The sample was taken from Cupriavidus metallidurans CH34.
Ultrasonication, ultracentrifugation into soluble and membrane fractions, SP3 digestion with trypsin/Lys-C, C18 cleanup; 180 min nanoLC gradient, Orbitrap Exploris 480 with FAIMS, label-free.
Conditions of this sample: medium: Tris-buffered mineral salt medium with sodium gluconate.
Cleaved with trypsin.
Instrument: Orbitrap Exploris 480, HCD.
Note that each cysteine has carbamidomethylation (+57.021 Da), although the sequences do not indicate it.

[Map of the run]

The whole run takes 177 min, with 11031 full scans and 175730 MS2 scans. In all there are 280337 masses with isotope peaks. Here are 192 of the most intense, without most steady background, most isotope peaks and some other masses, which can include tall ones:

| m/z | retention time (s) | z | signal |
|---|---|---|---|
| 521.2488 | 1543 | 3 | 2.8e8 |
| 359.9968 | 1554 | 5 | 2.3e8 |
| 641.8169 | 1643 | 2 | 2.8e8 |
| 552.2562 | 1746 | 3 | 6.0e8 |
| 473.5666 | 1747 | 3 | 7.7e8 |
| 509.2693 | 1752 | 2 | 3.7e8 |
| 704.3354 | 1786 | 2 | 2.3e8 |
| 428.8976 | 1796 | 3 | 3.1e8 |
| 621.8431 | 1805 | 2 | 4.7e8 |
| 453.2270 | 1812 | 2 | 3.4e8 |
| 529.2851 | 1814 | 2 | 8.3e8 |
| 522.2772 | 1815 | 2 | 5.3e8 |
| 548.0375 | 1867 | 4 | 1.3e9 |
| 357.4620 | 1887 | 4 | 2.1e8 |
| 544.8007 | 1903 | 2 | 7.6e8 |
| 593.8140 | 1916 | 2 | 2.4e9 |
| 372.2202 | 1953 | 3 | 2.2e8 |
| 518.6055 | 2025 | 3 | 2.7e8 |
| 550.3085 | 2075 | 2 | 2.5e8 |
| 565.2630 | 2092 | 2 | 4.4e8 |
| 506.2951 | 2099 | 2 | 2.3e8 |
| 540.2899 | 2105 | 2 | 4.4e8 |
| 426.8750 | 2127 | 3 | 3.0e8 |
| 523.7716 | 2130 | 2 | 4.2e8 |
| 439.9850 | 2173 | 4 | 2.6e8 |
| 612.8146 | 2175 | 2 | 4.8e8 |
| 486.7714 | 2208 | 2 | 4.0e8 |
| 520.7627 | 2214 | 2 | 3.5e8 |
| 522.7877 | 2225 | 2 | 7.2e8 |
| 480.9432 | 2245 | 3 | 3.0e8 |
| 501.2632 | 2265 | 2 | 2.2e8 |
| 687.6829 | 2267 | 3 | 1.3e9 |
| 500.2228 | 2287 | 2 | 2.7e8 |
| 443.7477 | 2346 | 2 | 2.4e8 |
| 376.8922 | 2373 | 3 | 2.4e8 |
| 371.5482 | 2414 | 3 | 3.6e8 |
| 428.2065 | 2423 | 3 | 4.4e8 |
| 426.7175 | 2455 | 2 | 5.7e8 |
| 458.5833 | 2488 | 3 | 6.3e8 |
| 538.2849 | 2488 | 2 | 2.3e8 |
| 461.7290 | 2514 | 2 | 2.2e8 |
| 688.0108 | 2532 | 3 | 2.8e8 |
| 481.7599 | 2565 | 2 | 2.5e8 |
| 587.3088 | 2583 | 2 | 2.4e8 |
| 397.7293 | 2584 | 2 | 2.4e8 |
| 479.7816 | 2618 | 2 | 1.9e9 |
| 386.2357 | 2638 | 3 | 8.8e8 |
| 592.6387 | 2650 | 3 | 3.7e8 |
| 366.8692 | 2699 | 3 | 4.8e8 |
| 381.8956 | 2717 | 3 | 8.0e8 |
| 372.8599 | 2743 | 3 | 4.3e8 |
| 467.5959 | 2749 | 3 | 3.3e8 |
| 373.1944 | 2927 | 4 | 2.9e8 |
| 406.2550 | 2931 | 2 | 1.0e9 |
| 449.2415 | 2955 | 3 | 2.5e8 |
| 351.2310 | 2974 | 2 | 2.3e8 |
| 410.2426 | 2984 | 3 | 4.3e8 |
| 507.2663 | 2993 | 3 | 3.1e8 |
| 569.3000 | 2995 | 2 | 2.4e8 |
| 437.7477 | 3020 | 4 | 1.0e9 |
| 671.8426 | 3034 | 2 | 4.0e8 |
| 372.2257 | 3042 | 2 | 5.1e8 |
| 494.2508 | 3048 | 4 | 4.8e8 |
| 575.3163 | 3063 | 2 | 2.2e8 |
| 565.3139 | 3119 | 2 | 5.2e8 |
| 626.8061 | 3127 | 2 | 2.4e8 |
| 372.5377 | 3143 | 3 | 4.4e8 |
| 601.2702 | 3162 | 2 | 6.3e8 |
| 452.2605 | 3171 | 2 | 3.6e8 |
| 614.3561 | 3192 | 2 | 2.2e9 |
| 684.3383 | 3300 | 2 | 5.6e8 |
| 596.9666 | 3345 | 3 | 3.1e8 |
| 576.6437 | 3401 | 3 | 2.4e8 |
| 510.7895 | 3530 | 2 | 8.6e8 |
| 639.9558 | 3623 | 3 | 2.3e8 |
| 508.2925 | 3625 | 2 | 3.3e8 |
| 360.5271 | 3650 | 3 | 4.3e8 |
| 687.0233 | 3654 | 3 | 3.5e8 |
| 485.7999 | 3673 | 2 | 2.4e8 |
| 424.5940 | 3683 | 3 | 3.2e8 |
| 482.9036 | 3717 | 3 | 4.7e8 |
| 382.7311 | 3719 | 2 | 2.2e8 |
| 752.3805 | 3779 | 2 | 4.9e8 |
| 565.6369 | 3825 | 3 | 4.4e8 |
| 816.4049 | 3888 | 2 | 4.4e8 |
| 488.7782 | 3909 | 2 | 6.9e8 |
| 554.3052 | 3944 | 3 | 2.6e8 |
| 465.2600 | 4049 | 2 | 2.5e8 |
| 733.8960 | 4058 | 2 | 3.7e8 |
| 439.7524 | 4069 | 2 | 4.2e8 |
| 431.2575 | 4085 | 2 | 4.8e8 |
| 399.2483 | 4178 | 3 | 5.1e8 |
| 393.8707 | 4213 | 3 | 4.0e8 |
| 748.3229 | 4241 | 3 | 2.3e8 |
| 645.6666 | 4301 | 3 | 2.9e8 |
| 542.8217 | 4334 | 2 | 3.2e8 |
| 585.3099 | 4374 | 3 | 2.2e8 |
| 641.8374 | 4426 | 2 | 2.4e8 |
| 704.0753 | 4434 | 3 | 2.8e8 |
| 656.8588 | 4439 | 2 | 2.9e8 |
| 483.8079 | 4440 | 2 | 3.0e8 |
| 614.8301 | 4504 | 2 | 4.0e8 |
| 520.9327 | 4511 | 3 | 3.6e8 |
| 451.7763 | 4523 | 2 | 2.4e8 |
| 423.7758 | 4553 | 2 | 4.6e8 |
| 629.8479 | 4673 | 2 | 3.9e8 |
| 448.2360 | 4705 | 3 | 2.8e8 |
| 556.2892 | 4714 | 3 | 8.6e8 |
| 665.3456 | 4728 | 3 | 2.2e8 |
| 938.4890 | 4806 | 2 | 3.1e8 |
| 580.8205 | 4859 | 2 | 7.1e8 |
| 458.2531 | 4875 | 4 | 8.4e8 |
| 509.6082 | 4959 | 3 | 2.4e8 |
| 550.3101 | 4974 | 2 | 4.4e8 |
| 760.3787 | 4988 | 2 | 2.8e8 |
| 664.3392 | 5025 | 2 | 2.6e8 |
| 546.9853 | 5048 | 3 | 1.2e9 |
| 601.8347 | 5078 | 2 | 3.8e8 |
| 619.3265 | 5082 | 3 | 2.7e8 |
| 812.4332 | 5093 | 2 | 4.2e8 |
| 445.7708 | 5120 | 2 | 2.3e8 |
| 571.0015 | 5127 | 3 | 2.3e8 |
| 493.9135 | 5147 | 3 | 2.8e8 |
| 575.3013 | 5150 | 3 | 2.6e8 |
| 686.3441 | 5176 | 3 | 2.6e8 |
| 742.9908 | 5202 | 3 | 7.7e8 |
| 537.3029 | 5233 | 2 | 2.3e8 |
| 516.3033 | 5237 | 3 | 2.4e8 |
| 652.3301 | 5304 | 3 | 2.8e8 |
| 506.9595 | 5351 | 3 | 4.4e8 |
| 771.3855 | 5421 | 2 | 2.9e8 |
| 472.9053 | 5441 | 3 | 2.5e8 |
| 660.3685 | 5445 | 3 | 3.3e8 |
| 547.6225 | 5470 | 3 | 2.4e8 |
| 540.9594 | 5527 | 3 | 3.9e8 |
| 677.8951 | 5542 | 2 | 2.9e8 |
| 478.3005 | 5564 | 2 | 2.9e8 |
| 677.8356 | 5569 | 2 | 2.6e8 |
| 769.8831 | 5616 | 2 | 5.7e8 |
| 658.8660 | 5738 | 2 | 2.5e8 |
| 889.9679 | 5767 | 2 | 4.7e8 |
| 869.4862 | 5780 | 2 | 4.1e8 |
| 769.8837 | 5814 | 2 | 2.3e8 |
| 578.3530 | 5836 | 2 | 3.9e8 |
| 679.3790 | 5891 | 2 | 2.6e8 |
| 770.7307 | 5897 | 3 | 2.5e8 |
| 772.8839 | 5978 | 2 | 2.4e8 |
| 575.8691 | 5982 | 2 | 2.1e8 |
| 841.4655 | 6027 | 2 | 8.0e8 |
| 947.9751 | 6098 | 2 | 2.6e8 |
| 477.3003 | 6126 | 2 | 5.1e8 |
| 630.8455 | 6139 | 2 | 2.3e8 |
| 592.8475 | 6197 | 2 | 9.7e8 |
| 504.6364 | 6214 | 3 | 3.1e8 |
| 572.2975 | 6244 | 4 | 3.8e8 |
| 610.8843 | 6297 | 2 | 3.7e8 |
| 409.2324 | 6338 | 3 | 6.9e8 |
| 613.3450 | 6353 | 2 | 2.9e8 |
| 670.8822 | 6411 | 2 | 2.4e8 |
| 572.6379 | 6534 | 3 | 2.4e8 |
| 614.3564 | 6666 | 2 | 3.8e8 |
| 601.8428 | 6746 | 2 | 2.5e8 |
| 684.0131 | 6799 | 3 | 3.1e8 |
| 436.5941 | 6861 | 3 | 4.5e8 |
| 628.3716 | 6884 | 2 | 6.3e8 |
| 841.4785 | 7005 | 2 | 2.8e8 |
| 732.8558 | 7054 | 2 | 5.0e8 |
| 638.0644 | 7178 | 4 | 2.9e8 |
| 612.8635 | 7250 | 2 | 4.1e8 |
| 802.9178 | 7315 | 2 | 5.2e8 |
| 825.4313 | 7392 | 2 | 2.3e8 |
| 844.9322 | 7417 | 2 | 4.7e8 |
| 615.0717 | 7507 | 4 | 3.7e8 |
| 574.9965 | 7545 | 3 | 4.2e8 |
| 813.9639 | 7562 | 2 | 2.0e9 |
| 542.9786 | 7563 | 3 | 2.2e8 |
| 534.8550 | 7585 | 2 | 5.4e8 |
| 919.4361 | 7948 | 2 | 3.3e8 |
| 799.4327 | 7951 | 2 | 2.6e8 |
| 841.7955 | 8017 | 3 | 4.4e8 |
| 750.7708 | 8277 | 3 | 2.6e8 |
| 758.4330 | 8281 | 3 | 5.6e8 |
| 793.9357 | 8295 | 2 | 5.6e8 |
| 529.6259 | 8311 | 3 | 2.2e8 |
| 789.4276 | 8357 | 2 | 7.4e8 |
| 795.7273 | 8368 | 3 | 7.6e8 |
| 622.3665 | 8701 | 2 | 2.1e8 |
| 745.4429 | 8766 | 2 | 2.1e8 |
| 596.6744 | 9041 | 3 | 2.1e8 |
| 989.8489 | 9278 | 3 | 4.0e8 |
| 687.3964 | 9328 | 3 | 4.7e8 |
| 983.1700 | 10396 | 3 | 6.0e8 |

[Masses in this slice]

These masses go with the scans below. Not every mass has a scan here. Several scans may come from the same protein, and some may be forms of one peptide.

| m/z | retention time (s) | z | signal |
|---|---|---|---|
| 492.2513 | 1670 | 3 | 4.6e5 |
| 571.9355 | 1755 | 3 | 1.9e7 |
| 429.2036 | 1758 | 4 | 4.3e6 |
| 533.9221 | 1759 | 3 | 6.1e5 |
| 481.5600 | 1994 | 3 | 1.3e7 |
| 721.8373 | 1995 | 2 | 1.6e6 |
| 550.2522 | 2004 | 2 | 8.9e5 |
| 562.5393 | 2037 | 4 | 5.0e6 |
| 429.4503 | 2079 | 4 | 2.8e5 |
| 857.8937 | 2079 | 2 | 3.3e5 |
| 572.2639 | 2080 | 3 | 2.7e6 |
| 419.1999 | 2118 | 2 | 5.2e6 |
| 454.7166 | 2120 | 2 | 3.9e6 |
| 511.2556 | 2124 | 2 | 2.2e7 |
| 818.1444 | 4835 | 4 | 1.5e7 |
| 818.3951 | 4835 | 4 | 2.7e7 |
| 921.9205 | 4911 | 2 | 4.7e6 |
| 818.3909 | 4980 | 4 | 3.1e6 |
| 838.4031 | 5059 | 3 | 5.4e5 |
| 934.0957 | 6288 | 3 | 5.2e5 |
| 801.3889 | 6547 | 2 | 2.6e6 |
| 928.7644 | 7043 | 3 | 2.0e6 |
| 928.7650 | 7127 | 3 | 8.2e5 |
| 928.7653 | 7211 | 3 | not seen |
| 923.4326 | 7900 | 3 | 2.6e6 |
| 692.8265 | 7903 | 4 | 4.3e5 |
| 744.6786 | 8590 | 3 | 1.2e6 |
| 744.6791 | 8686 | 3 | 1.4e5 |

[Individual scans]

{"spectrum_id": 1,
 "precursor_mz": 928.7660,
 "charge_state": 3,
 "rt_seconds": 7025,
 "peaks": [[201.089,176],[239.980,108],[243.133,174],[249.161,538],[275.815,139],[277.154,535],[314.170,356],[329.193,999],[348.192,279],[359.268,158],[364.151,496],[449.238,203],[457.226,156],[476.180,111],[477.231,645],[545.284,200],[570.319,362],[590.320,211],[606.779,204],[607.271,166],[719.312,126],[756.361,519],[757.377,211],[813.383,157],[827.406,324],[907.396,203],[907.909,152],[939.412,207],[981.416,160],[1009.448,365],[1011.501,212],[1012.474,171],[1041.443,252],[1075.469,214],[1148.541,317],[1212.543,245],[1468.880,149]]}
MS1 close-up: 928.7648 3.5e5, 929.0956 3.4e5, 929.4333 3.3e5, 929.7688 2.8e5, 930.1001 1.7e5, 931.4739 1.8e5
Ion assignments: 329.193: y3 | 477.231: b4 | 249.161: a2 | 277.154: b2 | 756.361: y7 | 364.151: internal-YAE | 1009.448: y20-CH4SO++ | 314.170: internal-AEL | 827.406: y8 | 1148.541: y11-CH4SO | 348.192: b3 | 1041.443: y20++ | 1212.543: y11 | 1075.469: y10 | 590.320: b5 | 939.412: y18++ | 606.779: y11++ | 907.396: y18-CH4SO++ | 449.238: a4 | 201.089: internal-AE | 243.133: internal-EL
Best candidate: IYAELIGFGMSGDAFHM[Oxidation]TAPNTDGPR (90%)

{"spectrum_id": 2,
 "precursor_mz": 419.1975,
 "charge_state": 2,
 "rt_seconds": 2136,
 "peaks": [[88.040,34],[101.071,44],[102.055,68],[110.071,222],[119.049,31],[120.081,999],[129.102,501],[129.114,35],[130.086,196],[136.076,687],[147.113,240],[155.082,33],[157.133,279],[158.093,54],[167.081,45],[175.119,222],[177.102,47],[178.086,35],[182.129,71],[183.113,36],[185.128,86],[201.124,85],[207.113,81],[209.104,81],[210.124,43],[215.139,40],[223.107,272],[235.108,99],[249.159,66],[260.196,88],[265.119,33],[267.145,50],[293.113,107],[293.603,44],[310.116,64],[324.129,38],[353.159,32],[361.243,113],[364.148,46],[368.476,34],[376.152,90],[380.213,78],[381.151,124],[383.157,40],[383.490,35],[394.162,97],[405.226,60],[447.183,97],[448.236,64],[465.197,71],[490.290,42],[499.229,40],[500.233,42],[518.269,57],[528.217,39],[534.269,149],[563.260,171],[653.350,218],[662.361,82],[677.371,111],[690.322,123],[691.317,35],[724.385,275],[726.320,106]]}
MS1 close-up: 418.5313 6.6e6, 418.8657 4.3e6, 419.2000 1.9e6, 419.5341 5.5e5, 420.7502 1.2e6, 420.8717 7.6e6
Ion assignments: 120.081: imm F | 136.076: imm Y | 129.102: y1-H2O | 147.113: y1 | 110.071: imm H | 130.086: y1-NH3 | 381.151: internal-GDHA | 690.322: y6 | 310.116: internal-GDH | 518.269: y4 | 177.102: a2 | 528.217: b5 | 324.129: internal-DHA | 88.040: imm D
Best candidate: FGDHAYK (65%)

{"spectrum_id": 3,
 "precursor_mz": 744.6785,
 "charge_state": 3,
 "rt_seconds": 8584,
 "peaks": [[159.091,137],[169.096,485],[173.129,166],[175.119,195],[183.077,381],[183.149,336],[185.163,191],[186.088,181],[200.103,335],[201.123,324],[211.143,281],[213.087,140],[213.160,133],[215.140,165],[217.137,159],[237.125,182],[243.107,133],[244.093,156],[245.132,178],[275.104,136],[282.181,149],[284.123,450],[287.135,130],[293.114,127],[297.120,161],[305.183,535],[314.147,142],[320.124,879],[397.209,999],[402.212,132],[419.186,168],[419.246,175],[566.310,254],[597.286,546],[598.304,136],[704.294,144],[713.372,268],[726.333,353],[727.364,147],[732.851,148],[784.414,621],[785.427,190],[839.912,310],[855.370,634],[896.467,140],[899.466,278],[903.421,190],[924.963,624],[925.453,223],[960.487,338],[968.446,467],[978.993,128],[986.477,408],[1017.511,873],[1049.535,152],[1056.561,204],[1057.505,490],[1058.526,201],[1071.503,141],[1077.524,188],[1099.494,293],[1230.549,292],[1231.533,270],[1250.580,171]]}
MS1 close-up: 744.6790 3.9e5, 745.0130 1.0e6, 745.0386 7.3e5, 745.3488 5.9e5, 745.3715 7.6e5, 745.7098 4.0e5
Ion assignments: 320.124: b3 | 855.370: y7 | 597.286: y5 | 305.183: y3 | 968.446: y8 | 726.333: y6 | 201.123: y2-NH3 | 1099.494: y9 | 1230.549: y10 | 903.421: b10 | 186.088: internal-GAG | 419.186: b4 | 244.093: internal-GEG
Best candidate: DGFVLGEGAGVMMLEEYESAK (99%)

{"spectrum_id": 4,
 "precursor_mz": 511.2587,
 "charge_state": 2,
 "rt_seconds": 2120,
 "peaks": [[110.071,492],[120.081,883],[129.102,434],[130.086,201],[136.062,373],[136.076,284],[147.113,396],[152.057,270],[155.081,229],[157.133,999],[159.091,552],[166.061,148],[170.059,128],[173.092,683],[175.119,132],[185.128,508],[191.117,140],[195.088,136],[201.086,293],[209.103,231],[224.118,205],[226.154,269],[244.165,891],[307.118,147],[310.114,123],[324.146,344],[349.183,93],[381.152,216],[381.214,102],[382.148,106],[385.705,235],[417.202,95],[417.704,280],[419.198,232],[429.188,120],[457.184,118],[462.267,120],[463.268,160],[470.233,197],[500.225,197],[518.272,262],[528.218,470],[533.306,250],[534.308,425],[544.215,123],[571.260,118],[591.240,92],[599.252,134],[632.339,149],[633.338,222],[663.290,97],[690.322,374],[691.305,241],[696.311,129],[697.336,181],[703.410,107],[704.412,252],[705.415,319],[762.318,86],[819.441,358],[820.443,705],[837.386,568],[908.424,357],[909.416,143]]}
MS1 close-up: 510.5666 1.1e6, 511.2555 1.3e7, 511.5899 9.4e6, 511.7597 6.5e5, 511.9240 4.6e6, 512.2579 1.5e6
Ion assignments: 157.133: a2 | 120.081: imm F | 837.386: y7 | 185.128: b2 | 110.071: imm H | 129.102: y1-H2O | 147.113: y1 | 690.322: y6 | 908.424: y8 | 136.076: imm Y | 518.272: y4 | 419.198: y7++ | 381.152: internal-GDHA | 130.086: y1-NH3 | 310.114: internal-GDH | 457.184: internal-FGDH | 381.214: y3
Best candidate: LAFGDHAYK (99%)
Likely interfering peptide: AEDGLALSSR, charge 2, m/z 509.76; its peaks: 175.119: y1 | 201.086: b2 | 349.183: y3 | 462.267: y4 | 533.306: y5 | 703.410: y7

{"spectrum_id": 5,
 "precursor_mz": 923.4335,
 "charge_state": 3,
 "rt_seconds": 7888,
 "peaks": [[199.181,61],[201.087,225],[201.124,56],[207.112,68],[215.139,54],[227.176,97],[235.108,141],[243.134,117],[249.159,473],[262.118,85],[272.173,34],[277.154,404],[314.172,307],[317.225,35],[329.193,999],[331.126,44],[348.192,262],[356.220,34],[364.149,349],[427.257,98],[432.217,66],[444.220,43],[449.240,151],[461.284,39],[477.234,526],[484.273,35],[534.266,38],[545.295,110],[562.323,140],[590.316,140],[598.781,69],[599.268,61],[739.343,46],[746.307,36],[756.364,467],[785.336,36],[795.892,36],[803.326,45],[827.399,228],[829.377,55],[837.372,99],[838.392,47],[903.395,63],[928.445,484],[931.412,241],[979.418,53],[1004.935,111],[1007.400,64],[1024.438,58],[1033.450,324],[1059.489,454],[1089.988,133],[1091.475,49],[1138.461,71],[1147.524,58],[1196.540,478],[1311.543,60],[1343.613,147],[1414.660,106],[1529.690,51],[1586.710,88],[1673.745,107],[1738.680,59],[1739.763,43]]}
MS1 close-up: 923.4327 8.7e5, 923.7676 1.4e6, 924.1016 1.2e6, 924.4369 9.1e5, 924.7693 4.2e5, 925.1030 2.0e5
Compared with scan 1, the neutral mass is about 16.00 Da lighter. Recurring here: scan 1's b2, b3, b4, b5, y3, y7 and y8. Shifted by that mass, divided by the ion's charge: scan 1's y10 to 1059.489, y11 to 1196.540, y11++ to 598.781, y18++ to 931.412, y20++ to 1033.450.
Ion assignments: 329.193: y3 | 477.234: b4 | 928.445: y9 | 1196.540: y11 | 249.159: a2 | 756.364: y7 | 1059.489: y10 | 277.154: b2 | 364.149: internal-YAE | 1033.450: y20++ | 314.172: internal-AEL | 348.192: b3 | 931.412: y18++ | 827.399: y8 | 201.087: internal-AE | 449.240: a4 | 1343.613: y12 | 235.108: internal-YA | 562.323: a5 | 590.316: b5 | 1089.988: y21++ | 243.134: internal-EL | 1004.935: y19++ | 1673.745: y16 | 1414.660: y13 | 837.372: y16++ | 427.257: internal-AELI | 227.176: internal-LI | 1586.710: y15 | 262.118: internal-GFG | 598.781: y11++ | 207.112: internal-YA-CO | 199.181: internal-LI-CO | 1024.438: y20-H2O++ | 215.139: internal-EL-CO | 1529.690: y14 | 739.343: y7-NH3 | 331.126: internal-NTD | 444.220: y4 | 785.336: y15-NH3++ | 356.220: internal-ELI | 272.173: y2
Best candidate: IYAELIGFGMSGDAFHMTAPNTDGPR (99%)

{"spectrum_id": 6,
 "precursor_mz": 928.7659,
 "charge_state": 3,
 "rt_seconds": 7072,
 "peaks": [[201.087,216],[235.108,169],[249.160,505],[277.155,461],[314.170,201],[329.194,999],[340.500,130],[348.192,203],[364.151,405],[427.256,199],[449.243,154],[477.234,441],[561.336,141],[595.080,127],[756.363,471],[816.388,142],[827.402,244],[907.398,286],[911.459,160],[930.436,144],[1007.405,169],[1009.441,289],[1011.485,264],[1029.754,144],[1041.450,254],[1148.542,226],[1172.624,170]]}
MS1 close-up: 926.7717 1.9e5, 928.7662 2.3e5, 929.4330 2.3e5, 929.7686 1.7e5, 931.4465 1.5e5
The same precursor as scan 1. The peaks in common include that scan's b2, b3, b4, y3, y7, y8 and y20++.
Ion assignments: 329.194: y3 | 249.160: a2 | 756.363: y7 | 277.155: b2 | 477.234: b4 | 364.151: internal-YAE | 1009.441: y20-CH4SO++ | 1011.485: y10-CH4SO | 1041.450: y20++ | 827.402: y8 | 1148.542: y11-CH4SO | 201.087: internal-AE | 348.192: b3 | 314.170: internal-AEL | 427.256: internal-AELI | 235.108: internal-YA
Best candidate: IYAELIGFGMSGDAFHM[Oxidation]TAPNTDGPR (70%); IYAELIGFGM[Oxidation]SGDAFHMTAPNTDGPR (20%)
Localization is not certain.

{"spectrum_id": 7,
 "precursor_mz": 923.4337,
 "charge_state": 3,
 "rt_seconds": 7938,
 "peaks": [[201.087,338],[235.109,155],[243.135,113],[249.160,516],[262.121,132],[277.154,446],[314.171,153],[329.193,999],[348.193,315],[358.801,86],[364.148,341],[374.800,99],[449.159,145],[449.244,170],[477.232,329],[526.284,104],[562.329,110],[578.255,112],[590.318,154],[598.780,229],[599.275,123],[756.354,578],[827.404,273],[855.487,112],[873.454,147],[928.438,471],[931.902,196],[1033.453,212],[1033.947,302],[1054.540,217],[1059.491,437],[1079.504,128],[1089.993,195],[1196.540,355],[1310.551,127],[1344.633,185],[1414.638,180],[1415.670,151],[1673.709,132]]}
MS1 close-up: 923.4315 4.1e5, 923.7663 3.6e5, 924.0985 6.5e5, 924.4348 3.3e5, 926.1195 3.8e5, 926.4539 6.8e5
The same precursor as scan 5. Recurring here: scan 5's y8, y9, y10, y11, y11++, y13, y20++ and y21++.
Ion assignments: 329.193: y3 | 756.354: y7 | 249.160: a2 | 928.438: y9 | 277.154: b2 | 1059.491: y10 | 1196.540: y11 | 364.148: internal-YAE | 201.087: internal-AE | 477.232: b4 | 348.193: b3 | 1033.947: y20++ M+1 | 827.404: y8 | 598.780: y11++ | 1033.453: y20++ | 1089.993: y21++ | 1414.638: y13 | 235.109: internal-YA | 590.318: b5 | 314.171: internal-AEL | 1673.709: y16 | 243.135: internal-EL
Best candidate: IYAELIGFGMSGDAFHMTAPNTDGPR (99%)

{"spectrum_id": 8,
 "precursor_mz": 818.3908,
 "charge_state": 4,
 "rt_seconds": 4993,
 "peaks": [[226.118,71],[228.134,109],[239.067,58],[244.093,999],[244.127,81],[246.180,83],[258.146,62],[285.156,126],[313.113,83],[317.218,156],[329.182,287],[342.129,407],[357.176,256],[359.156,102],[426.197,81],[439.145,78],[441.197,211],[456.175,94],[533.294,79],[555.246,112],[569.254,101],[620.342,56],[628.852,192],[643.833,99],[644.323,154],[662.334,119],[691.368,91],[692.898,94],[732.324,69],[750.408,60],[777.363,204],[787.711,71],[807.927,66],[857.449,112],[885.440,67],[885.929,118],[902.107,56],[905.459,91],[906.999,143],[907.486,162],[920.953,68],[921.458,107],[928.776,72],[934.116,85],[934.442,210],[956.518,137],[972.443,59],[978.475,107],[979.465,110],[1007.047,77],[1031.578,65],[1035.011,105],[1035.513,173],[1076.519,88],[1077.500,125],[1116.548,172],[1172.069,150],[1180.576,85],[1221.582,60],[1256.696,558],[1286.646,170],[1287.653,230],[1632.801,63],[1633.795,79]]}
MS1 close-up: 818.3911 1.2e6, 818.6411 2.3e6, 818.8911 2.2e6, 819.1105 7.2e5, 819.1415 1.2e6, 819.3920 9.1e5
Ion assignments: 244.093: b3 | 342.129: internal-PDE | 329.182: a4 | 357.176: b4 | 1287.653: y12 | 441.197: internal-PDEV | 934.442: y26+++ M+1 | 777.363: y7 | 1035.513: y20++ M+1 | 1116.548: y21++ | 317.218: y3 | 644.323: y12++ | 1172.069: y22-NH3++ | 285.156: internal-GIN | 1077.500: y10 | 662.334: y6 | 885.929: y17++ | 228.134: internal-IN | 978.475: y19++ | 921.458: y18++ | 1035.011: y20++ | 359.156: internal-DKN[Deamidated] | 569.254: internal-PDEVQ | 456.175: internal-NPDE | 905.459: y8 | 1180.576: y22++ | 934.116: y26+++ | 246.180: y2 | 244.127: internal-DK | 533.294: y5 | 1633.795: y16 | 732.324: internal-PDEVQY | 258.146: y5-H2O++ | 1221.582: y23-NH3++
Best candidate: DAGINPDEVQYLNAHGTSTPLGDKN[Deamidated]ETDAVK (98%)

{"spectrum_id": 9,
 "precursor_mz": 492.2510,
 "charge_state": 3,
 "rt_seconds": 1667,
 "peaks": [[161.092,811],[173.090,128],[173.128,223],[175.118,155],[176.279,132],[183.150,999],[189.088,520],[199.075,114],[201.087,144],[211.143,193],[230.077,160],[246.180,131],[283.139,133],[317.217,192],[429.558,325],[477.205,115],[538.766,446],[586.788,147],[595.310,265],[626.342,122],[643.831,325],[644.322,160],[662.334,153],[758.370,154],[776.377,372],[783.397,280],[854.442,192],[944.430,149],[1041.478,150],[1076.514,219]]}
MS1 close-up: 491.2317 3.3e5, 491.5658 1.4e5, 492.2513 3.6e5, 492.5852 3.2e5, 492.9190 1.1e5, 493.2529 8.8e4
Against scan 8, the neutral mass is about 1795.80 Da lighter. The peaks in common include scan 8's y2, y3 and y6.
Ion assignments: 183.150: internal-PL-CO | 161.092: a2 | 189.088: b2 | 538.766: y10++ | 776.377: y7 | 429.558: y12+++ | 643.831: y12++ | 595.310: y11++ | 1076.514: y10 | 211.143: internal-PL | 317.217: y3 | 644.322: y6-H2O | 758.370: y7-H2O | 662.334: y6 | 586.788: y11-NH3++ | 246.180: y2
Best candidate: STPLGDKNETDAVK (99%)

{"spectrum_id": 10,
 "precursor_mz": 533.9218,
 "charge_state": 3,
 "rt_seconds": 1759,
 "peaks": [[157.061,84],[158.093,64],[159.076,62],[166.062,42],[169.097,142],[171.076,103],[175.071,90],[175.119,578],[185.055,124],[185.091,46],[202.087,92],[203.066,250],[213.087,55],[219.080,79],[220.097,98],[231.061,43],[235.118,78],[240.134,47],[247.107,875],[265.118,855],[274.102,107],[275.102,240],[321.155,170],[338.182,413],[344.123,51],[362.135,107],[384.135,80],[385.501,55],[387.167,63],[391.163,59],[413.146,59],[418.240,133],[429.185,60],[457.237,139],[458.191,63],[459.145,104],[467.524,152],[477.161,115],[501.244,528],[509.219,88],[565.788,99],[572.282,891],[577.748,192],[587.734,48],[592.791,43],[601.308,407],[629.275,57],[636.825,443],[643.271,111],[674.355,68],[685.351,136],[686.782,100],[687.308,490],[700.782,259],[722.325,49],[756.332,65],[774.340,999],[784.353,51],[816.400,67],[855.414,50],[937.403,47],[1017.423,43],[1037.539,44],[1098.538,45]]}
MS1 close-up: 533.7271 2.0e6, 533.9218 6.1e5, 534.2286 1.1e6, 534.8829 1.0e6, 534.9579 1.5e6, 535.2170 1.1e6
Ion assignments: 175.119: y1 | 636.825: y11++ | 601.308: y10++ | 203.066: a2 | 457.237: y12+++ | 685.351: y12++ | 418.240: y3 | 565.788: y9++ | 816.400: y6 | 158.093: y1-NH3 | 784.353: b8 | 240.134: internal-PAA | 592.791: y10-NH3++ | 231.061: b2
Best candidate: DDPAAASRPWDKDR (99%)

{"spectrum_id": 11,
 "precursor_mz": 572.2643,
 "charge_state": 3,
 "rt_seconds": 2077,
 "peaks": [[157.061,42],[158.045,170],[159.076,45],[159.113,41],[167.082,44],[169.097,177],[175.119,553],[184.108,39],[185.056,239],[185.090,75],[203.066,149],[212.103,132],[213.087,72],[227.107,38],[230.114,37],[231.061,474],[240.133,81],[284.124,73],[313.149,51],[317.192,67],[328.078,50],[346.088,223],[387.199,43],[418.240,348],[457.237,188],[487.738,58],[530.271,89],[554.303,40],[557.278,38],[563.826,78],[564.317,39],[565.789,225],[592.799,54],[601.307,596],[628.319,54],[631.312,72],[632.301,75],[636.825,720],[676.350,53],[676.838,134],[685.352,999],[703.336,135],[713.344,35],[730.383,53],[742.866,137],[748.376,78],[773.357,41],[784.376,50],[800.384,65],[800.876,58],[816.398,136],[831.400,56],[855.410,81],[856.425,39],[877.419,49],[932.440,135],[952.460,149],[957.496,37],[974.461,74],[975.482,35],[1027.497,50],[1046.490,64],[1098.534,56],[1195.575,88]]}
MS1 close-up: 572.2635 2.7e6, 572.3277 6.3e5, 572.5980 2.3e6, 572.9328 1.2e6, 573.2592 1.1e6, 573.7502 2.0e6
Relative to scan 10, the neutral mass is about 115.03 Da heavier. Shared peaks include that scan's y1, y3, y6, y9++, y10++, y11++, y12++ and y12+++. Shifted by that mass: scan 10's b2 to 346.088 (b3 here).
Ion assignments: 685.352: y12++ | 636.825: y11++ | 601.307: y10++ | 175.119: y1 | 231.061: b2 | 418.240: y3 | 565.789: y9++ | 346.088: b3 | 457.237: y12+++ | 169.097: internal-PA | 203.066: a2 | 742.866: y13++ | 816.398: y6 | 676.838: y12-NH3++ | 212.103: internal-AAS-H2O | 530.271: y8++ | 240.133: internal-PAA | 185.090: internal-DP-CO | 284.124: internal-DPA | 213.087: internal-DP | 800.384: y14++ | 592.799: y10-NH3++ | 676.350: y12-H2O++ | 328.078: b3-H2O | 159.076: internal-AS | 554.303: internal-PAAASR | 557.278: y9-NH3++ | 230.114: internal-AAS
Best candidate: N[Deamidated]DDPAAASRPWDKDR (98%)

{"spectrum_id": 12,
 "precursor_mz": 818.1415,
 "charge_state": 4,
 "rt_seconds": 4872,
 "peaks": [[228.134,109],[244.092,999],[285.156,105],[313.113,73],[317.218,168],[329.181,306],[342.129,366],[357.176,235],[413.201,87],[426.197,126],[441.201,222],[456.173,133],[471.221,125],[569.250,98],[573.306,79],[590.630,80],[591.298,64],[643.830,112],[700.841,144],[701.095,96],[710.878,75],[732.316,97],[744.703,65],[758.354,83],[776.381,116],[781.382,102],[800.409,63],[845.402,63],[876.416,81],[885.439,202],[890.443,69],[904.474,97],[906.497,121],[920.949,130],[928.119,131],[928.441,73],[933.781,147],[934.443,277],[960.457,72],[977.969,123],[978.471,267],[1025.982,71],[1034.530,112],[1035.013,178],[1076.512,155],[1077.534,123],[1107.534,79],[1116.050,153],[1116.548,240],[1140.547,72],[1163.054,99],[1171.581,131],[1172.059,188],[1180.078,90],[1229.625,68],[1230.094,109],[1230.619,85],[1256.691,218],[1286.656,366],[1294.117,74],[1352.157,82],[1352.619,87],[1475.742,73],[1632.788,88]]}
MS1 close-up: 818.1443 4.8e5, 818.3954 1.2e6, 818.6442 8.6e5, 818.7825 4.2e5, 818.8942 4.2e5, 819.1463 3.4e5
Relative to scan 8, the neutral mass is about 1.00 Da lighter. Shared peaks include that scan's b3, b4 and y3. Moved by the same mass, divided by the ion's charge: that scan's y7 to 776.381, y8 to 904.474, y10 to 1076.512, y12 to 1286.656, y12++ to 643.830.
Ion assignments: 244.092: b3 | 342.129: internal-PDE | 1286.656: y12 | 329.181: a4 | 978.471: y19++ M+1 | 1116.548: y21++ M+1 | 357.176: b4 | 441.201: internal-PDEV | 885.439: y17++ | 317.218: y3 | 1076.512: y10 | 1116.050: y21++ | 933.781: y26+++ | 456.173: internal-NPDE | 1171.581: y11-H2O | 920.949: y18++ | 471.221: b5 | 977.969: y19++ | 776.381: y7 | 643.830: y12++ | 1034.530: y20++ | 228.134: internal-IN | 285.156: internal-GIN | 732.316: internal-PDEVQY | 904.474: y8 | 1180.078: y22++ | 1632.788: y16 | 758.354: y7-H2O | 876.416: y17-H2O++ | 590.630: y17+++ | 1107.534: y21-NH3++ | 1294.117: y24++ | 1229.625: y23++
Best candidate: DAGINPDEVQYLNAHGTSTPLGDKNETDAVK (99%)

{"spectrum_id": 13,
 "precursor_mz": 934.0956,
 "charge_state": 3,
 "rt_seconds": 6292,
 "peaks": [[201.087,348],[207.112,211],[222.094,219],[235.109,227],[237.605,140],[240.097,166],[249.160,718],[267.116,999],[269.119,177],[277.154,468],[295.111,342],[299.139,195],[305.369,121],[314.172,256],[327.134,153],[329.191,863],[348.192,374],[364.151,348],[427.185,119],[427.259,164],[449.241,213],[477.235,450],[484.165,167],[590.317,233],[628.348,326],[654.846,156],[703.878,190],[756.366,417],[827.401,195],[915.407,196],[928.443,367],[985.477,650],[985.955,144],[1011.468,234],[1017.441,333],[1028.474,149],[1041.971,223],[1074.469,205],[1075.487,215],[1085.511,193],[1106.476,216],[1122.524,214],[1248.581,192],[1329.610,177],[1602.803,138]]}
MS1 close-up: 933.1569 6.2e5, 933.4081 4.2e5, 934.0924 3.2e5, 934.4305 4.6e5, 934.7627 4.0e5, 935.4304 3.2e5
Against scan 1, this peptide measures about 15.99 Da heavier. The peaks in common include scan 1's b2, b3, b4, b5, y3, y7, y8 and y10.
Ion assignments: 329.191: y3 | 249.160: a2 | 277.154: b2 | 477.235: b4 | 756.366: y7 | 348.192: b3 | 928.443: y9 | 364.151: internal-YAE | 314.172: internal-AEL | 590.317: b5 | 1075.487: y10 | 449.241: a4 | 827.401: y8 | 427.185: y4-NH3
Best candidate: IYAELIGFGM[Oxidation]SGDAFHM[Oxidation]TAPNTDGPR (90%)

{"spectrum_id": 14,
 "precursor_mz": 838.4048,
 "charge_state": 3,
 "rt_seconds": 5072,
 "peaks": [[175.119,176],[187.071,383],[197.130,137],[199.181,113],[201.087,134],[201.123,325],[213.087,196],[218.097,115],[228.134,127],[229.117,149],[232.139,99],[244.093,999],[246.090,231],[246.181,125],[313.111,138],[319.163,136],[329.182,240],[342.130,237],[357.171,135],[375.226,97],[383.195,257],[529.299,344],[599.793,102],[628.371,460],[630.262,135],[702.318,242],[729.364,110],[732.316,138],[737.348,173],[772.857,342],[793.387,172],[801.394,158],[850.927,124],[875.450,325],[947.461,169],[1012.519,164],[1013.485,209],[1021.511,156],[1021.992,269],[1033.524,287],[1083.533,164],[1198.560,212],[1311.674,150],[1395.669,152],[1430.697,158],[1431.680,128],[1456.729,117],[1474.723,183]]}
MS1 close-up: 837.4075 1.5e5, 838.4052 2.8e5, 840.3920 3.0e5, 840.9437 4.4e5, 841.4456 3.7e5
Ion assignments: 244.093: b3 | 187.071: b2 | 529.299: y5 | 875.450: y9 | 383.195: internal-PLGD | 329.182: a4 | 342.130: internal-PDE | 1012.519: y10 | 1083.533: y11 | 801.394: y15++ | 1021.511: y19++ | 732.316: internal-PDEVQY | 319.163: y3 | 357.171: b4 | 850.927: y16++ | 1456.729: y14-NH3
Best candidate: DAGINPDEVQYLNAHGTSTPLGDK isolated at M+1 (50%); DAGINPDEVQYLN[Deamidated]AHGTSTPLGDK (40%)
A deamidated peptide is hard to tell from a heavier isotope of the unmodified one.

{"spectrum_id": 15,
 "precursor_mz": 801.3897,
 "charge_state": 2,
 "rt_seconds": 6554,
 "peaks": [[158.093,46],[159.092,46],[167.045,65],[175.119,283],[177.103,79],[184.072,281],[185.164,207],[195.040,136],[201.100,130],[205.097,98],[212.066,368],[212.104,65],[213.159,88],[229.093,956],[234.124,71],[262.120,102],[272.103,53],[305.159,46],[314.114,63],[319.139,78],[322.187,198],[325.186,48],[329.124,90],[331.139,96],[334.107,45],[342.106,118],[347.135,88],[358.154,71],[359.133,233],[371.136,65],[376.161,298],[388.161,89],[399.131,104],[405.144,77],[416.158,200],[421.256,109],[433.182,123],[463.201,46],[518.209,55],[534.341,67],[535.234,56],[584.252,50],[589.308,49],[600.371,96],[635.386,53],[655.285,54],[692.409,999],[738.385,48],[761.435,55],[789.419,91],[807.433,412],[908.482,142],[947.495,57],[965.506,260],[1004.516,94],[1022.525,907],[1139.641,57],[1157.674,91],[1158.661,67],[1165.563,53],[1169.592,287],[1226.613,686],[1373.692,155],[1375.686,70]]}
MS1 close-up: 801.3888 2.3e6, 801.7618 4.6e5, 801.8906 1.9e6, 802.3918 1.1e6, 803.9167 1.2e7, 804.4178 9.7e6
Ion assignments: 692.409: y6 | 229.093: b2 | 1022.525: y10 | 1226.613: y12 | 807.433: y7 | 212.066: b2-NH3 | 376.161: b3 | 1169.592: y11 | 175.119: y1 | 965.506: y9 | 359.133: b3-NH3 | 185.164: internal-LV-CO | 416.158: b4-NH3 | 322.187: y2 | 1373.692: y13 | 908.482: y8 | 201.100: a2 | 433.182: b4 | 421.256: y3 | 262.120: internal-NF | 205.097: internal-FG | 1004.516: y10-H2O | 789.419: y7-H2O | 213.159: internal-LV | 177.103: internal-FG-CO | 319.139: internal-NFG | 358.154: b3-H2O | 234.124: internal-NF-CO | 534.341: y4 | 947.495: y9-H2O | 635.386: y5 | 158.093: y1-NH3 | 305.159: y2-NH3
Best candidate: NNFGFGGTN[Deamidated]GTLVFR (99%)

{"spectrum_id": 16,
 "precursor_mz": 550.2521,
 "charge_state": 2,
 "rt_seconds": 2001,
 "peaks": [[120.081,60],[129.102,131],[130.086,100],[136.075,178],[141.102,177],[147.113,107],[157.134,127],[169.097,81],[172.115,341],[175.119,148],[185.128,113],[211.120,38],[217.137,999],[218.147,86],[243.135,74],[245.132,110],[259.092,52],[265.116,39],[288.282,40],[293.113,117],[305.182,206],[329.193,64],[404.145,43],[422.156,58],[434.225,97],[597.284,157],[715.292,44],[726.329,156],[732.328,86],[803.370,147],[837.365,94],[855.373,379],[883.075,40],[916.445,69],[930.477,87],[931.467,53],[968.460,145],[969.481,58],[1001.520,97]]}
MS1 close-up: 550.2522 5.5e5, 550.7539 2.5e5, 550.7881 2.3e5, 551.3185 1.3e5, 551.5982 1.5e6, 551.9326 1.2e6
Relative to scan 3, the neutral mass is about 1132.52 Da lighter. The peaks in common include that scan's y3, y5, y6, y7 and y8.
Ion assignments: 217.137: a2 | 855.373: y7 | 305.182: y3 | 136.075: imm Y | 597.284: y5 | 726.329: y6 | 968.460: y8 | 129.102: y1-H2O | 293.113: internal-EY | 245.132: b2 | 147.113: y1 | 130.086: y1-NH3 | 434.225: y4 | 837.365: y7-H2O | 218.147: y2 | 243.135: internal-LE | 422.156: internal-EEY | 259.092: internal-EE | 404.145: internal-EEY-H2O | 265.116: internal-EY-CO
Best candidate: MLEEYESAK (99%)

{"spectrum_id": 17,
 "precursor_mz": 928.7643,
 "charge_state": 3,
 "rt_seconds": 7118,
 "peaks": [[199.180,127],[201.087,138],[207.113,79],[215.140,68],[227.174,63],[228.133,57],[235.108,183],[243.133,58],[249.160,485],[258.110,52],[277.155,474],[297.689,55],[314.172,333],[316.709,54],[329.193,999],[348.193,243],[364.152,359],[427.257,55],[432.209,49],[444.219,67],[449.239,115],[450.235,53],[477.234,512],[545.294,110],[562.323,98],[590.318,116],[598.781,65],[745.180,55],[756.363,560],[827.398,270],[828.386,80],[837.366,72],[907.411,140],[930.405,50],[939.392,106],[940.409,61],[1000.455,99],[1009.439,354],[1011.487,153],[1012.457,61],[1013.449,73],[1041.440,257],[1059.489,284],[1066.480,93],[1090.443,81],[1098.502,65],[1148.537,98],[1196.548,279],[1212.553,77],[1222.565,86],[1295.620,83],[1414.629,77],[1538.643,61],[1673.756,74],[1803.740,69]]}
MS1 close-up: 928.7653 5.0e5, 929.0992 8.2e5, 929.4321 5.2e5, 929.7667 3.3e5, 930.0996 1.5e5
Same precursor as scan 1, but 2 min later. A modification may sit on another residue here, which would move the fragments between the two sites. Recurring here: that scan's b3, b4, b5, y3, y7, y8, y18++ and y20++.
Ion assignments: 329.193: y3 | 756.363: y7 | 477.234: b4 | 249.160: a2 | 277.155: b2 | 364.152: internal-YAE | 1009.439: y20-CH4SO++ | 314.172: internal-AEL | 1059.489: y10 | 1196.548: y11 | 827.398: y8 | 1041.440: y20++ | 348.193: b3 | 235.108: internal-YA | 201.087: internal-AE | 199.180: internal-LI-CO | 590.318: b5 | 449.239: a4 | 939.392: y18++ | 562.323: a5 | 207.113: internal-YA-CO | 1414.629: y13 | 1673.756: y16 | 837.366: y16++ | 1803.740: y17-NH3 | 215.140: internal-EL-CO | 444.219: y4 | 598.781: y11++ | 227.174: internal-LI | 243.133: internal-EL | 427.257: internal-AELI | 930.405: y18-H2O++
Best candidate: IYAELIGFGM[Oxidation]SGDAFHMTAPNTDGPR (99%)

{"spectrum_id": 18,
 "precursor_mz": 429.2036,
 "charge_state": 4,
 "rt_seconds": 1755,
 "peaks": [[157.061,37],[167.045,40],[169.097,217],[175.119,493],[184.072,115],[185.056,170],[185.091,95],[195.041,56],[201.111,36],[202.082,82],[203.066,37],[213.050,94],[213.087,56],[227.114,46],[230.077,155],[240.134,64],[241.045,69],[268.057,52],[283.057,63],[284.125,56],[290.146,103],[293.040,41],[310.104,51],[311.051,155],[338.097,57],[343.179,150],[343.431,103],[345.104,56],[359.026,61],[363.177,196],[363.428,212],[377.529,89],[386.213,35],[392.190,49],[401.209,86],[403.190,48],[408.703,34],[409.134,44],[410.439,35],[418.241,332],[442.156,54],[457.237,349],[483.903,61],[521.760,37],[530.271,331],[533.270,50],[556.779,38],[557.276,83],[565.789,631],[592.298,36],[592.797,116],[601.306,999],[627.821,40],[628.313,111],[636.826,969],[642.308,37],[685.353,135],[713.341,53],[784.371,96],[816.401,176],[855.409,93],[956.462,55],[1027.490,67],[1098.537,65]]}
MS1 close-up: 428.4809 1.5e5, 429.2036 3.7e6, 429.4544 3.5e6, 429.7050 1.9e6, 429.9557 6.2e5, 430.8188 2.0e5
Against scan 11, this peptide measures about 0.99 Da lighter. The peaks in common include that scan's y3, y6, y8++, y9++, y10++, y11++, y12++ and y12+++. Moved by the same mass: that scan's b2 to 230.077, b3 to 345.104.
Ion assignments: 601.306: y10++ | 636.826: y11++ | 565.789: y9++ | 175.119: y1 | 457.237: y12+++ | 418.241: y3 | 530.271: y8++ | 169.097: internal-PA | 816.401: y6 | 230.077: b2 | 343.179: y12++++ | 685.353: y12++ | 592.797: y10-NH3++ | 628.313: y11-NH3++ | 343.431: y12++++ M+1 | 290.146: y2 | 185.091: internal-DP-CO | 213.050: b2-NH3 | 377.529: y9+++ | 401.209: y10+++ | 557.276: y9-NH3++ | 202.082: a2 | 240.134: internal-PAA | 284.125: internal-DPA | 345.104: b3 | 213.087: internal-DP | 442.156: b4 | 533.270: y4 | 627.821: y11-H2O++ | 556.779: y9-H2O++ | 521.760: y8-NH3++ | 592.298: y10-H2O++ | 201.111: y3-NH3++ | 386.213: internal-AASR | 408.703: y6++
Best candidate: NDDPAAASRPWDKDR (99%)

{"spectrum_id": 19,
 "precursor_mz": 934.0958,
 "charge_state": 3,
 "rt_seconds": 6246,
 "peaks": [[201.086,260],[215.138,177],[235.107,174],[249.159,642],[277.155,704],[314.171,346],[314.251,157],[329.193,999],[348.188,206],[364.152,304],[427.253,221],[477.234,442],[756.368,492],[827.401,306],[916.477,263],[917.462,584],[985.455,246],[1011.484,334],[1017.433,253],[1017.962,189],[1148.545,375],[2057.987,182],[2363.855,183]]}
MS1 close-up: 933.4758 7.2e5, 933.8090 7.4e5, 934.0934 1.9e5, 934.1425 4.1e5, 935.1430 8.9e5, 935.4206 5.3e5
The same precursor as scan 13. Shared peaks include that scan's b2, b3, b4, y3, y7 and y8.
Ion assignments: 329.193: y3 | 277.155: b2 | 249.159: a2 | 756.368: y7 | 477.234: b4 | 1148.545: y11-CH4SO | 314.171: internal-AEL | 1011.484: y10-CH4SO | 827.401: y8 | 364.152: internal-YAE | 201.086: internal-AE | 427.253: internal-AELI | 348.188: b3 | 235.107: internal-YA
Best candidate: IYAELIGFGM[Oxidation]SGDAFHM[Oxidation]TAPNTDGPR (60%)

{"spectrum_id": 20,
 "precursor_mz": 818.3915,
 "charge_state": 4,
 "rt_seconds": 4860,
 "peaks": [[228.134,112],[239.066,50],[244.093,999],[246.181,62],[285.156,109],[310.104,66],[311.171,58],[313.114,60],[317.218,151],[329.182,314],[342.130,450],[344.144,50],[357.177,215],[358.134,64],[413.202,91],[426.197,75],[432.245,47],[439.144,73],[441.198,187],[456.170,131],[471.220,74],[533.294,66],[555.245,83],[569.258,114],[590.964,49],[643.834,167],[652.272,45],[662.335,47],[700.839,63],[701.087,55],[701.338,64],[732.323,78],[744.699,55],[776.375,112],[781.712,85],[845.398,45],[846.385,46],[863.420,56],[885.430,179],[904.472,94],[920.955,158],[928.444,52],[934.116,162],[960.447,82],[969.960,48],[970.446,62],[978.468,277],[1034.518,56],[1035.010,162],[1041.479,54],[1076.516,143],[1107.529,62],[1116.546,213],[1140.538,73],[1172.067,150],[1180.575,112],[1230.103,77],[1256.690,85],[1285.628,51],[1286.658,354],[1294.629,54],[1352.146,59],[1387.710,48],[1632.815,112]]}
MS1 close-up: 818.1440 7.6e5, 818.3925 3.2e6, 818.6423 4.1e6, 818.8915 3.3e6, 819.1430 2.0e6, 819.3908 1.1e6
Same precursor as scan 8, but 2 min earlier. A modification may sit on another residue here, which would move the fragments between the two sites. Shared peaks include scan 8's y3, y5, y6, y19++, y20++, y21++, y22++ and y26+++.
Ion assignments: 244.093: b3 | 342.130: internal-PDE | 1286.658: y12 | 329.182: a4 | 978.468: y19++ | 357.177: b4 | 1116.546: y21++ | 441.198: internal-PDEV | 885.430: y17++ | 643.834: y12++ | 1035.010: y20++ | 934.116: y26+++ | 920.955: y18++ | 317.218: y3 | 1172.067: y22-NH3++ | 1076.516: y10 | 456.170: internal-NPDE | 569.258: internal-PDEVQ | 228.134: internal-IN | 776.375: y7 | 1632.815: y16 | 1180.575: y22++ | 285.156: internal-GIN | 904.472: y8 | 732.323: internal-PDEVQY | 1230.103: y23++ | 471.220: b5 | 533.294: y5 | 1107.529: y21-H2O++ | 246.181: y2 | 1352.146: y25++ | 863.420: y24+++ | 744.699: y21+++ | 1294.629: y24++ | 1041.479: b20++ | 1285.628: y24-H2O++ | 344.144: internal-DEV | 1387.710: y13 | 969.960: y19-NH3++ | 432.245: y4 | 662.335: y6
Best candidate: DAGINPDEVQYLN[Deamidated]AHGTSTPLGDKNETDAVK (98%)

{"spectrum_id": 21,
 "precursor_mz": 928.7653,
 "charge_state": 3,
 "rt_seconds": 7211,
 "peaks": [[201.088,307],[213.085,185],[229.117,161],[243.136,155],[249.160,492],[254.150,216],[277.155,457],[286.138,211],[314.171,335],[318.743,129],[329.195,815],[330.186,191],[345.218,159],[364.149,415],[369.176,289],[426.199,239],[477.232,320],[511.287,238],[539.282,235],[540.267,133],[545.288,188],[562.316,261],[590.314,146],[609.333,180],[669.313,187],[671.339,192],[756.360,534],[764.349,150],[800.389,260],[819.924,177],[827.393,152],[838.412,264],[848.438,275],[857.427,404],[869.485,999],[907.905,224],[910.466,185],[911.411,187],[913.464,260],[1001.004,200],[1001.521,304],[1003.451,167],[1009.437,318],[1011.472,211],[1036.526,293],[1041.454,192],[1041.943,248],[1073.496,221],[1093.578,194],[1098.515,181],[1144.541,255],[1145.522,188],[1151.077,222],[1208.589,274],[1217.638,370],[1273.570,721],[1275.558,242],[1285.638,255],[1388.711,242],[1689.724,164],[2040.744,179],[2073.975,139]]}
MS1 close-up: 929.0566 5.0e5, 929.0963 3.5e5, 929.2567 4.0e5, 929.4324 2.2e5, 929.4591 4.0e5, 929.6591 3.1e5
The same precursor as scan 1, but 3 min later. Shared peaks include scan 1's b2, b4, b5, y3, y7, y8 and y20++.
Ion assignments: 329.195: y3 | 756.360: y7 | 249.160: a2 | 277.155: b2 | 364.149: internal-YAE | 314.171: internal-AEL | 477.232: b4 | 1009.437: y20-CH4SO++ | 1041.454: y20++ | 330.186: b3-H2O | 1145.522: y22-H2O++ | 911.411: y9-NH3 | 1689.724: y16 | 827.393: y8 | 764.349: y14-H2O++ | 590.314: b5
Best candidate: IYAELIGFGMSGDAFHM[Oxidation]TAPNTDGPR (85%)

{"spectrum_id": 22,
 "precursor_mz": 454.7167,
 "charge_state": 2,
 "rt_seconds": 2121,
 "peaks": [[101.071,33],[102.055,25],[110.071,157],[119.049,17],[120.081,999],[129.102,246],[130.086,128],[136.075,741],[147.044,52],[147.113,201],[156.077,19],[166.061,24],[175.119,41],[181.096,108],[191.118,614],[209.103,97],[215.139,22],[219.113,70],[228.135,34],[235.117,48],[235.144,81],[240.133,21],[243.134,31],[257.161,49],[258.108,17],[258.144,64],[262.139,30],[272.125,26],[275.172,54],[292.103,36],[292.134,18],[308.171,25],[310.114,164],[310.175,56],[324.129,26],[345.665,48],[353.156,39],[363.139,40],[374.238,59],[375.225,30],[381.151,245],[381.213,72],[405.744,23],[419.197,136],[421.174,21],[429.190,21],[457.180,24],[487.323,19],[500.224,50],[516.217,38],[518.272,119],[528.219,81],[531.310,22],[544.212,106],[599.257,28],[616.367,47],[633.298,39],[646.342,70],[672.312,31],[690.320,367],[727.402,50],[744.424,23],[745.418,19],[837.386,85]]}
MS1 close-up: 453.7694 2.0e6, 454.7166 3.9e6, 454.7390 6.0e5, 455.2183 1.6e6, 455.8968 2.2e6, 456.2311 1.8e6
Relative to scan 4, the neutral mass is about 113.08 Da lighter. The peaks in common include that scan's y1, y3, y4, y6, y7 and y7++.
Ion assignments: 120.081: imm F | 136.075: imm Y | 191.118: a2 | 690.320: y6 | 129.102: y1-H2O | 381.151: internal-GDHA | 147.113: y1 | 310.114: internal-GDH | 110.071: imm H | 419.197: y7++ | 130.086: y1-NH3 | 518.272: y4 | 209.103: internal-HA | 837.386: y7 | 528.219: b5 | 381.213: y3 | 219.113: b2 | 310.175: y2 | 500.224: a5 | 345.665: y6++ | 633.298: y5 | 672.312: y6-H2O | 599.257: b6 | 324.129: internal-DHA | 457.180: internal-FGDH
Best candidate: AFGDHAYK (99%)

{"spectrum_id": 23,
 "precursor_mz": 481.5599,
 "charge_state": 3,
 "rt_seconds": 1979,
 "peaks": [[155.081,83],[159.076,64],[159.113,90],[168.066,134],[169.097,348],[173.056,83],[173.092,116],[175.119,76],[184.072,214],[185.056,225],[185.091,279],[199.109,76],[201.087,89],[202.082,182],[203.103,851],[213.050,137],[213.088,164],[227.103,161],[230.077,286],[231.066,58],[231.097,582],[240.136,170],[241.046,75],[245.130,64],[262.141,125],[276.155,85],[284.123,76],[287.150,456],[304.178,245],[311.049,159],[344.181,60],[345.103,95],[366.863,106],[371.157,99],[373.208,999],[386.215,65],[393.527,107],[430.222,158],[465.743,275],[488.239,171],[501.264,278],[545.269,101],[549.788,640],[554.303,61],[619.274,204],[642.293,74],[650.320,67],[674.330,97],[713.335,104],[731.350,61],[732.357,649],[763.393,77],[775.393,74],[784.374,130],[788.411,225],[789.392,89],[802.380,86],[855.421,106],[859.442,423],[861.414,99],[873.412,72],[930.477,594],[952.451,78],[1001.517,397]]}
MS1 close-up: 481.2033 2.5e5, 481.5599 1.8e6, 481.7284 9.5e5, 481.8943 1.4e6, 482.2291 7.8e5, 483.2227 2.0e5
Against scan 18, this peptide measures about 271.13 Da lighter. Shared peaks include scan 18's b2 and b3. Shifted by that mass, divided by the ion's charge: scan 18's y4 to 262.141 (y2 here), y6 to 545.269 (y4 here), y9++ to 430.222 (y7++ here), y10++ to 465.743 (y8++ here), y11++ to 501.264 (y9++ here).
Ion assignments: 549.788: y10++ | 930.477: y8 | 859.442: y7 | 1001.517: y9 | 230.077: b2 | 501.264: y9++ | 465.743: y8++ | 788.411: y6 | 202.082: a2 | 240.136: internal-PAA | 430.222: y7++ | 213.050: b2-NH3 | 262.141: y2 | 366.863: y10+++ | 545.269: y4 | 345.103: b3 | 284.123: internal-DPA | 386.215: internal-AASR | 554.303: internal-PAAASR
Best candidate: NDDPAAASRPWDK (99%)
Likely interfering peptide: TELMDPEK, charge 2, m/z 481.73; its peaks: 231.097: b2 | 276.155: y2 | 344.181: b3 | 373.208: y3 | 488.239: y4 | 619.274: y5 | 732.357: y6

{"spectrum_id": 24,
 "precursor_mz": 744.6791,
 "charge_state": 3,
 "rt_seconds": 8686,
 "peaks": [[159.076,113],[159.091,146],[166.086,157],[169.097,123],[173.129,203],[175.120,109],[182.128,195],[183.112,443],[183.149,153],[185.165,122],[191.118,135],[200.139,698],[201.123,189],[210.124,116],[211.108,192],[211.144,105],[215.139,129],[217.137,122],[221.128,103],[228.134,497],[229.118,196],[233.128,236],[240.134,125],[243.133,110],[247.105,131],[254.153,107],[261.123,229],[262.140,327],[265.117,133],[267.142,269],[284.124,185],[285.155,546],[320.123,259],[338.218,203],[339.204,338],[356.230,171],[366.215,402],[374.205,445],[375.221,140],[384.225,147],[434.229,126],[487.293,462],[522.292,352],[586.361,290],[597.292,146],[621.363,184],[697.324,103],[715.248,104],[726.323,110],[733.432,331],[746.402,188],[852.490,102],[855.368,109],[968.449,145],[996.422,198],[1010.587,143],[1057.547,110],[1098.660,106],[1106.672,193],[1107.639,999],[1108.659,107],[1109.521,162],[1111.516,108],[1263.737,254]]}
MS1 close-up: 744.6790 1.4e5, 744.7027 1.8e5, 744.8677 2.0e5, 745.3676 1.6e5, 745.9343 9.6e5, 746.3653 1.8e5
Same precursor as scan 3, but 2 min later. Shared peaks include that scan's b3, y5, y6, y7 and y8.
Ion assignments: 200.139: y2-H2O | 320.123: b3 | 201.123: y2-NH3 | 597.292: y5 | 968.449: y8 | 434.229: y4 | 726.323: y6 | 855.368: y7
Best candidate: DGFVLGEGAGVMMLEEYESAK (90%)

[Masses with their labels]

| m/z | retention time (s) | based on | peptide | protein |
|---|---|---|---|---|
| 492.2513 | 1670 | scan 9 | STPLGDKNETDAVK | fabF |
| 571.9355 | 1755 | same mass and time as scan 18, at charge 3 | NDDPAAASRPWDKDR | fabF |
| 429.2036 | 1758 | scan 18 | NDDPAAASRPWDKDR | fabF |
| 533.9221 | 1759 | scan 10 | DDPAAASRPWDKDR | fabF |
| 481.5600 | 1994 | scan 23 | NDDPAAASRPWDK | fabF |
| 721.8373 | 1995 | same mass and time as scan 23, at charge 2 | NDDPAAASRPWDK | fabF |
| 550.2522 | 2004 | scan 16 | MLEEYESAK | fabF |
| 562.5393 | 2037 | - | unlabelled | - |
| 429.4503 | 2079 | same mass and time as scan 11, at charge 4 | N[Deamidated]DDPAAASRPWDKDR | fabF |
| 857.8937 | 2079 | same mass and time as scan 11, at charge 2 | N[Deamidated]DDPAAASRPWDKDR | fabF |
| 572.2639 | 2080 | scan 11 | N[Deamidated]DDPAAASRPWDKDR | fabF |
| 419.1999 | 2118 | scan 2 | FGDHAYK (uncertain) | fabF, if the peptide is right |
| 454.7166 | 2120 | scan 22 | AFGDHAYK | fabF |
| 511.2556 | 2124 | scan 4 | LAFGDHAYK | fabF |
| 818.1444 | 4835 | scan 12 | DAGINPDEVQYLNAHGTSTPLGDKNETDAVK | fabF |
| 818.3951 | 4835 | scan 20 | DAGINPDEVQYLN[Deamidated]AHGTSTPLGDKNETDAVK | fabF |
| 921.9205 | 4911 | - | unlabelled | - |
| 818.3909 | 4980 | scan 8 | DAGINPDEVQYLNAHGTSTPLGDKN[Deamidated]ETDAVK | fabF |
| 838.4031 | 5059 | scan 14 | DAGINPDEVQYLNAHGTSTPLGDK isolated at M+1 (uncertain) | fabF |
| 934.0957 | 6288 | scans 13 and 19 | IYAELIGFGM[Oxidation]SGDAFHM[Oxidation]TAPNTDGPR | fabF |
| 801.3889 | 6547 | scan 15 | NNFGFGGTN[Deamidated]GTLVFR | fabF |
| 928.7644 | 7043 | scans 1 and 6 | IYAELIGFGMSGDAFHM[Oxidation]TAPNTDGPR | fabF |
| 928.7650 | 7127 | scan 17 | IYAELIGFGM[Oxidation]SGDAFHMTAPNTDGPR | fabF |
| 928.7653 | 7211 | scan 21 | IYAELIGFGMSGDAFHM[Oxidation]TAPNTDGPR | fabF |
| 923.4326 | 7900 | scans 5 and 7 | IYAELIGFGMSGDAFHMTAPNTDGPR | fabF |
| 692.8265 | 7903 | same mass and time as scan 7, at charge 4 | IYAELIGFGMSGDAFHMTAPNTDGPR | fabF |
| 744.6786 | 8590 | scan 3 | DGFVLGEGAGVMMLEEYESAK | fabF |
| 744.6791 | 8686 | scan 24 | DGFVLGEGAGVMMLEEYESAK | fabF |

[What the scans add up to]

- Scans 1, 3, 4, 5, 6, 7, 8, 9, 10, 11, 12, 13, 14, 15, 16, 17, 18, 20, 21, 22, 23 and 24: 12 peptides of 3-oxoacyl-[acyl-carrier-protein] synthase 2 (fabF, Q1LKM3). These scans cover residues 213-248, 254-279, 288-327 and 394-408 of its 410 residues. Scans 2 and 19 may belong here too.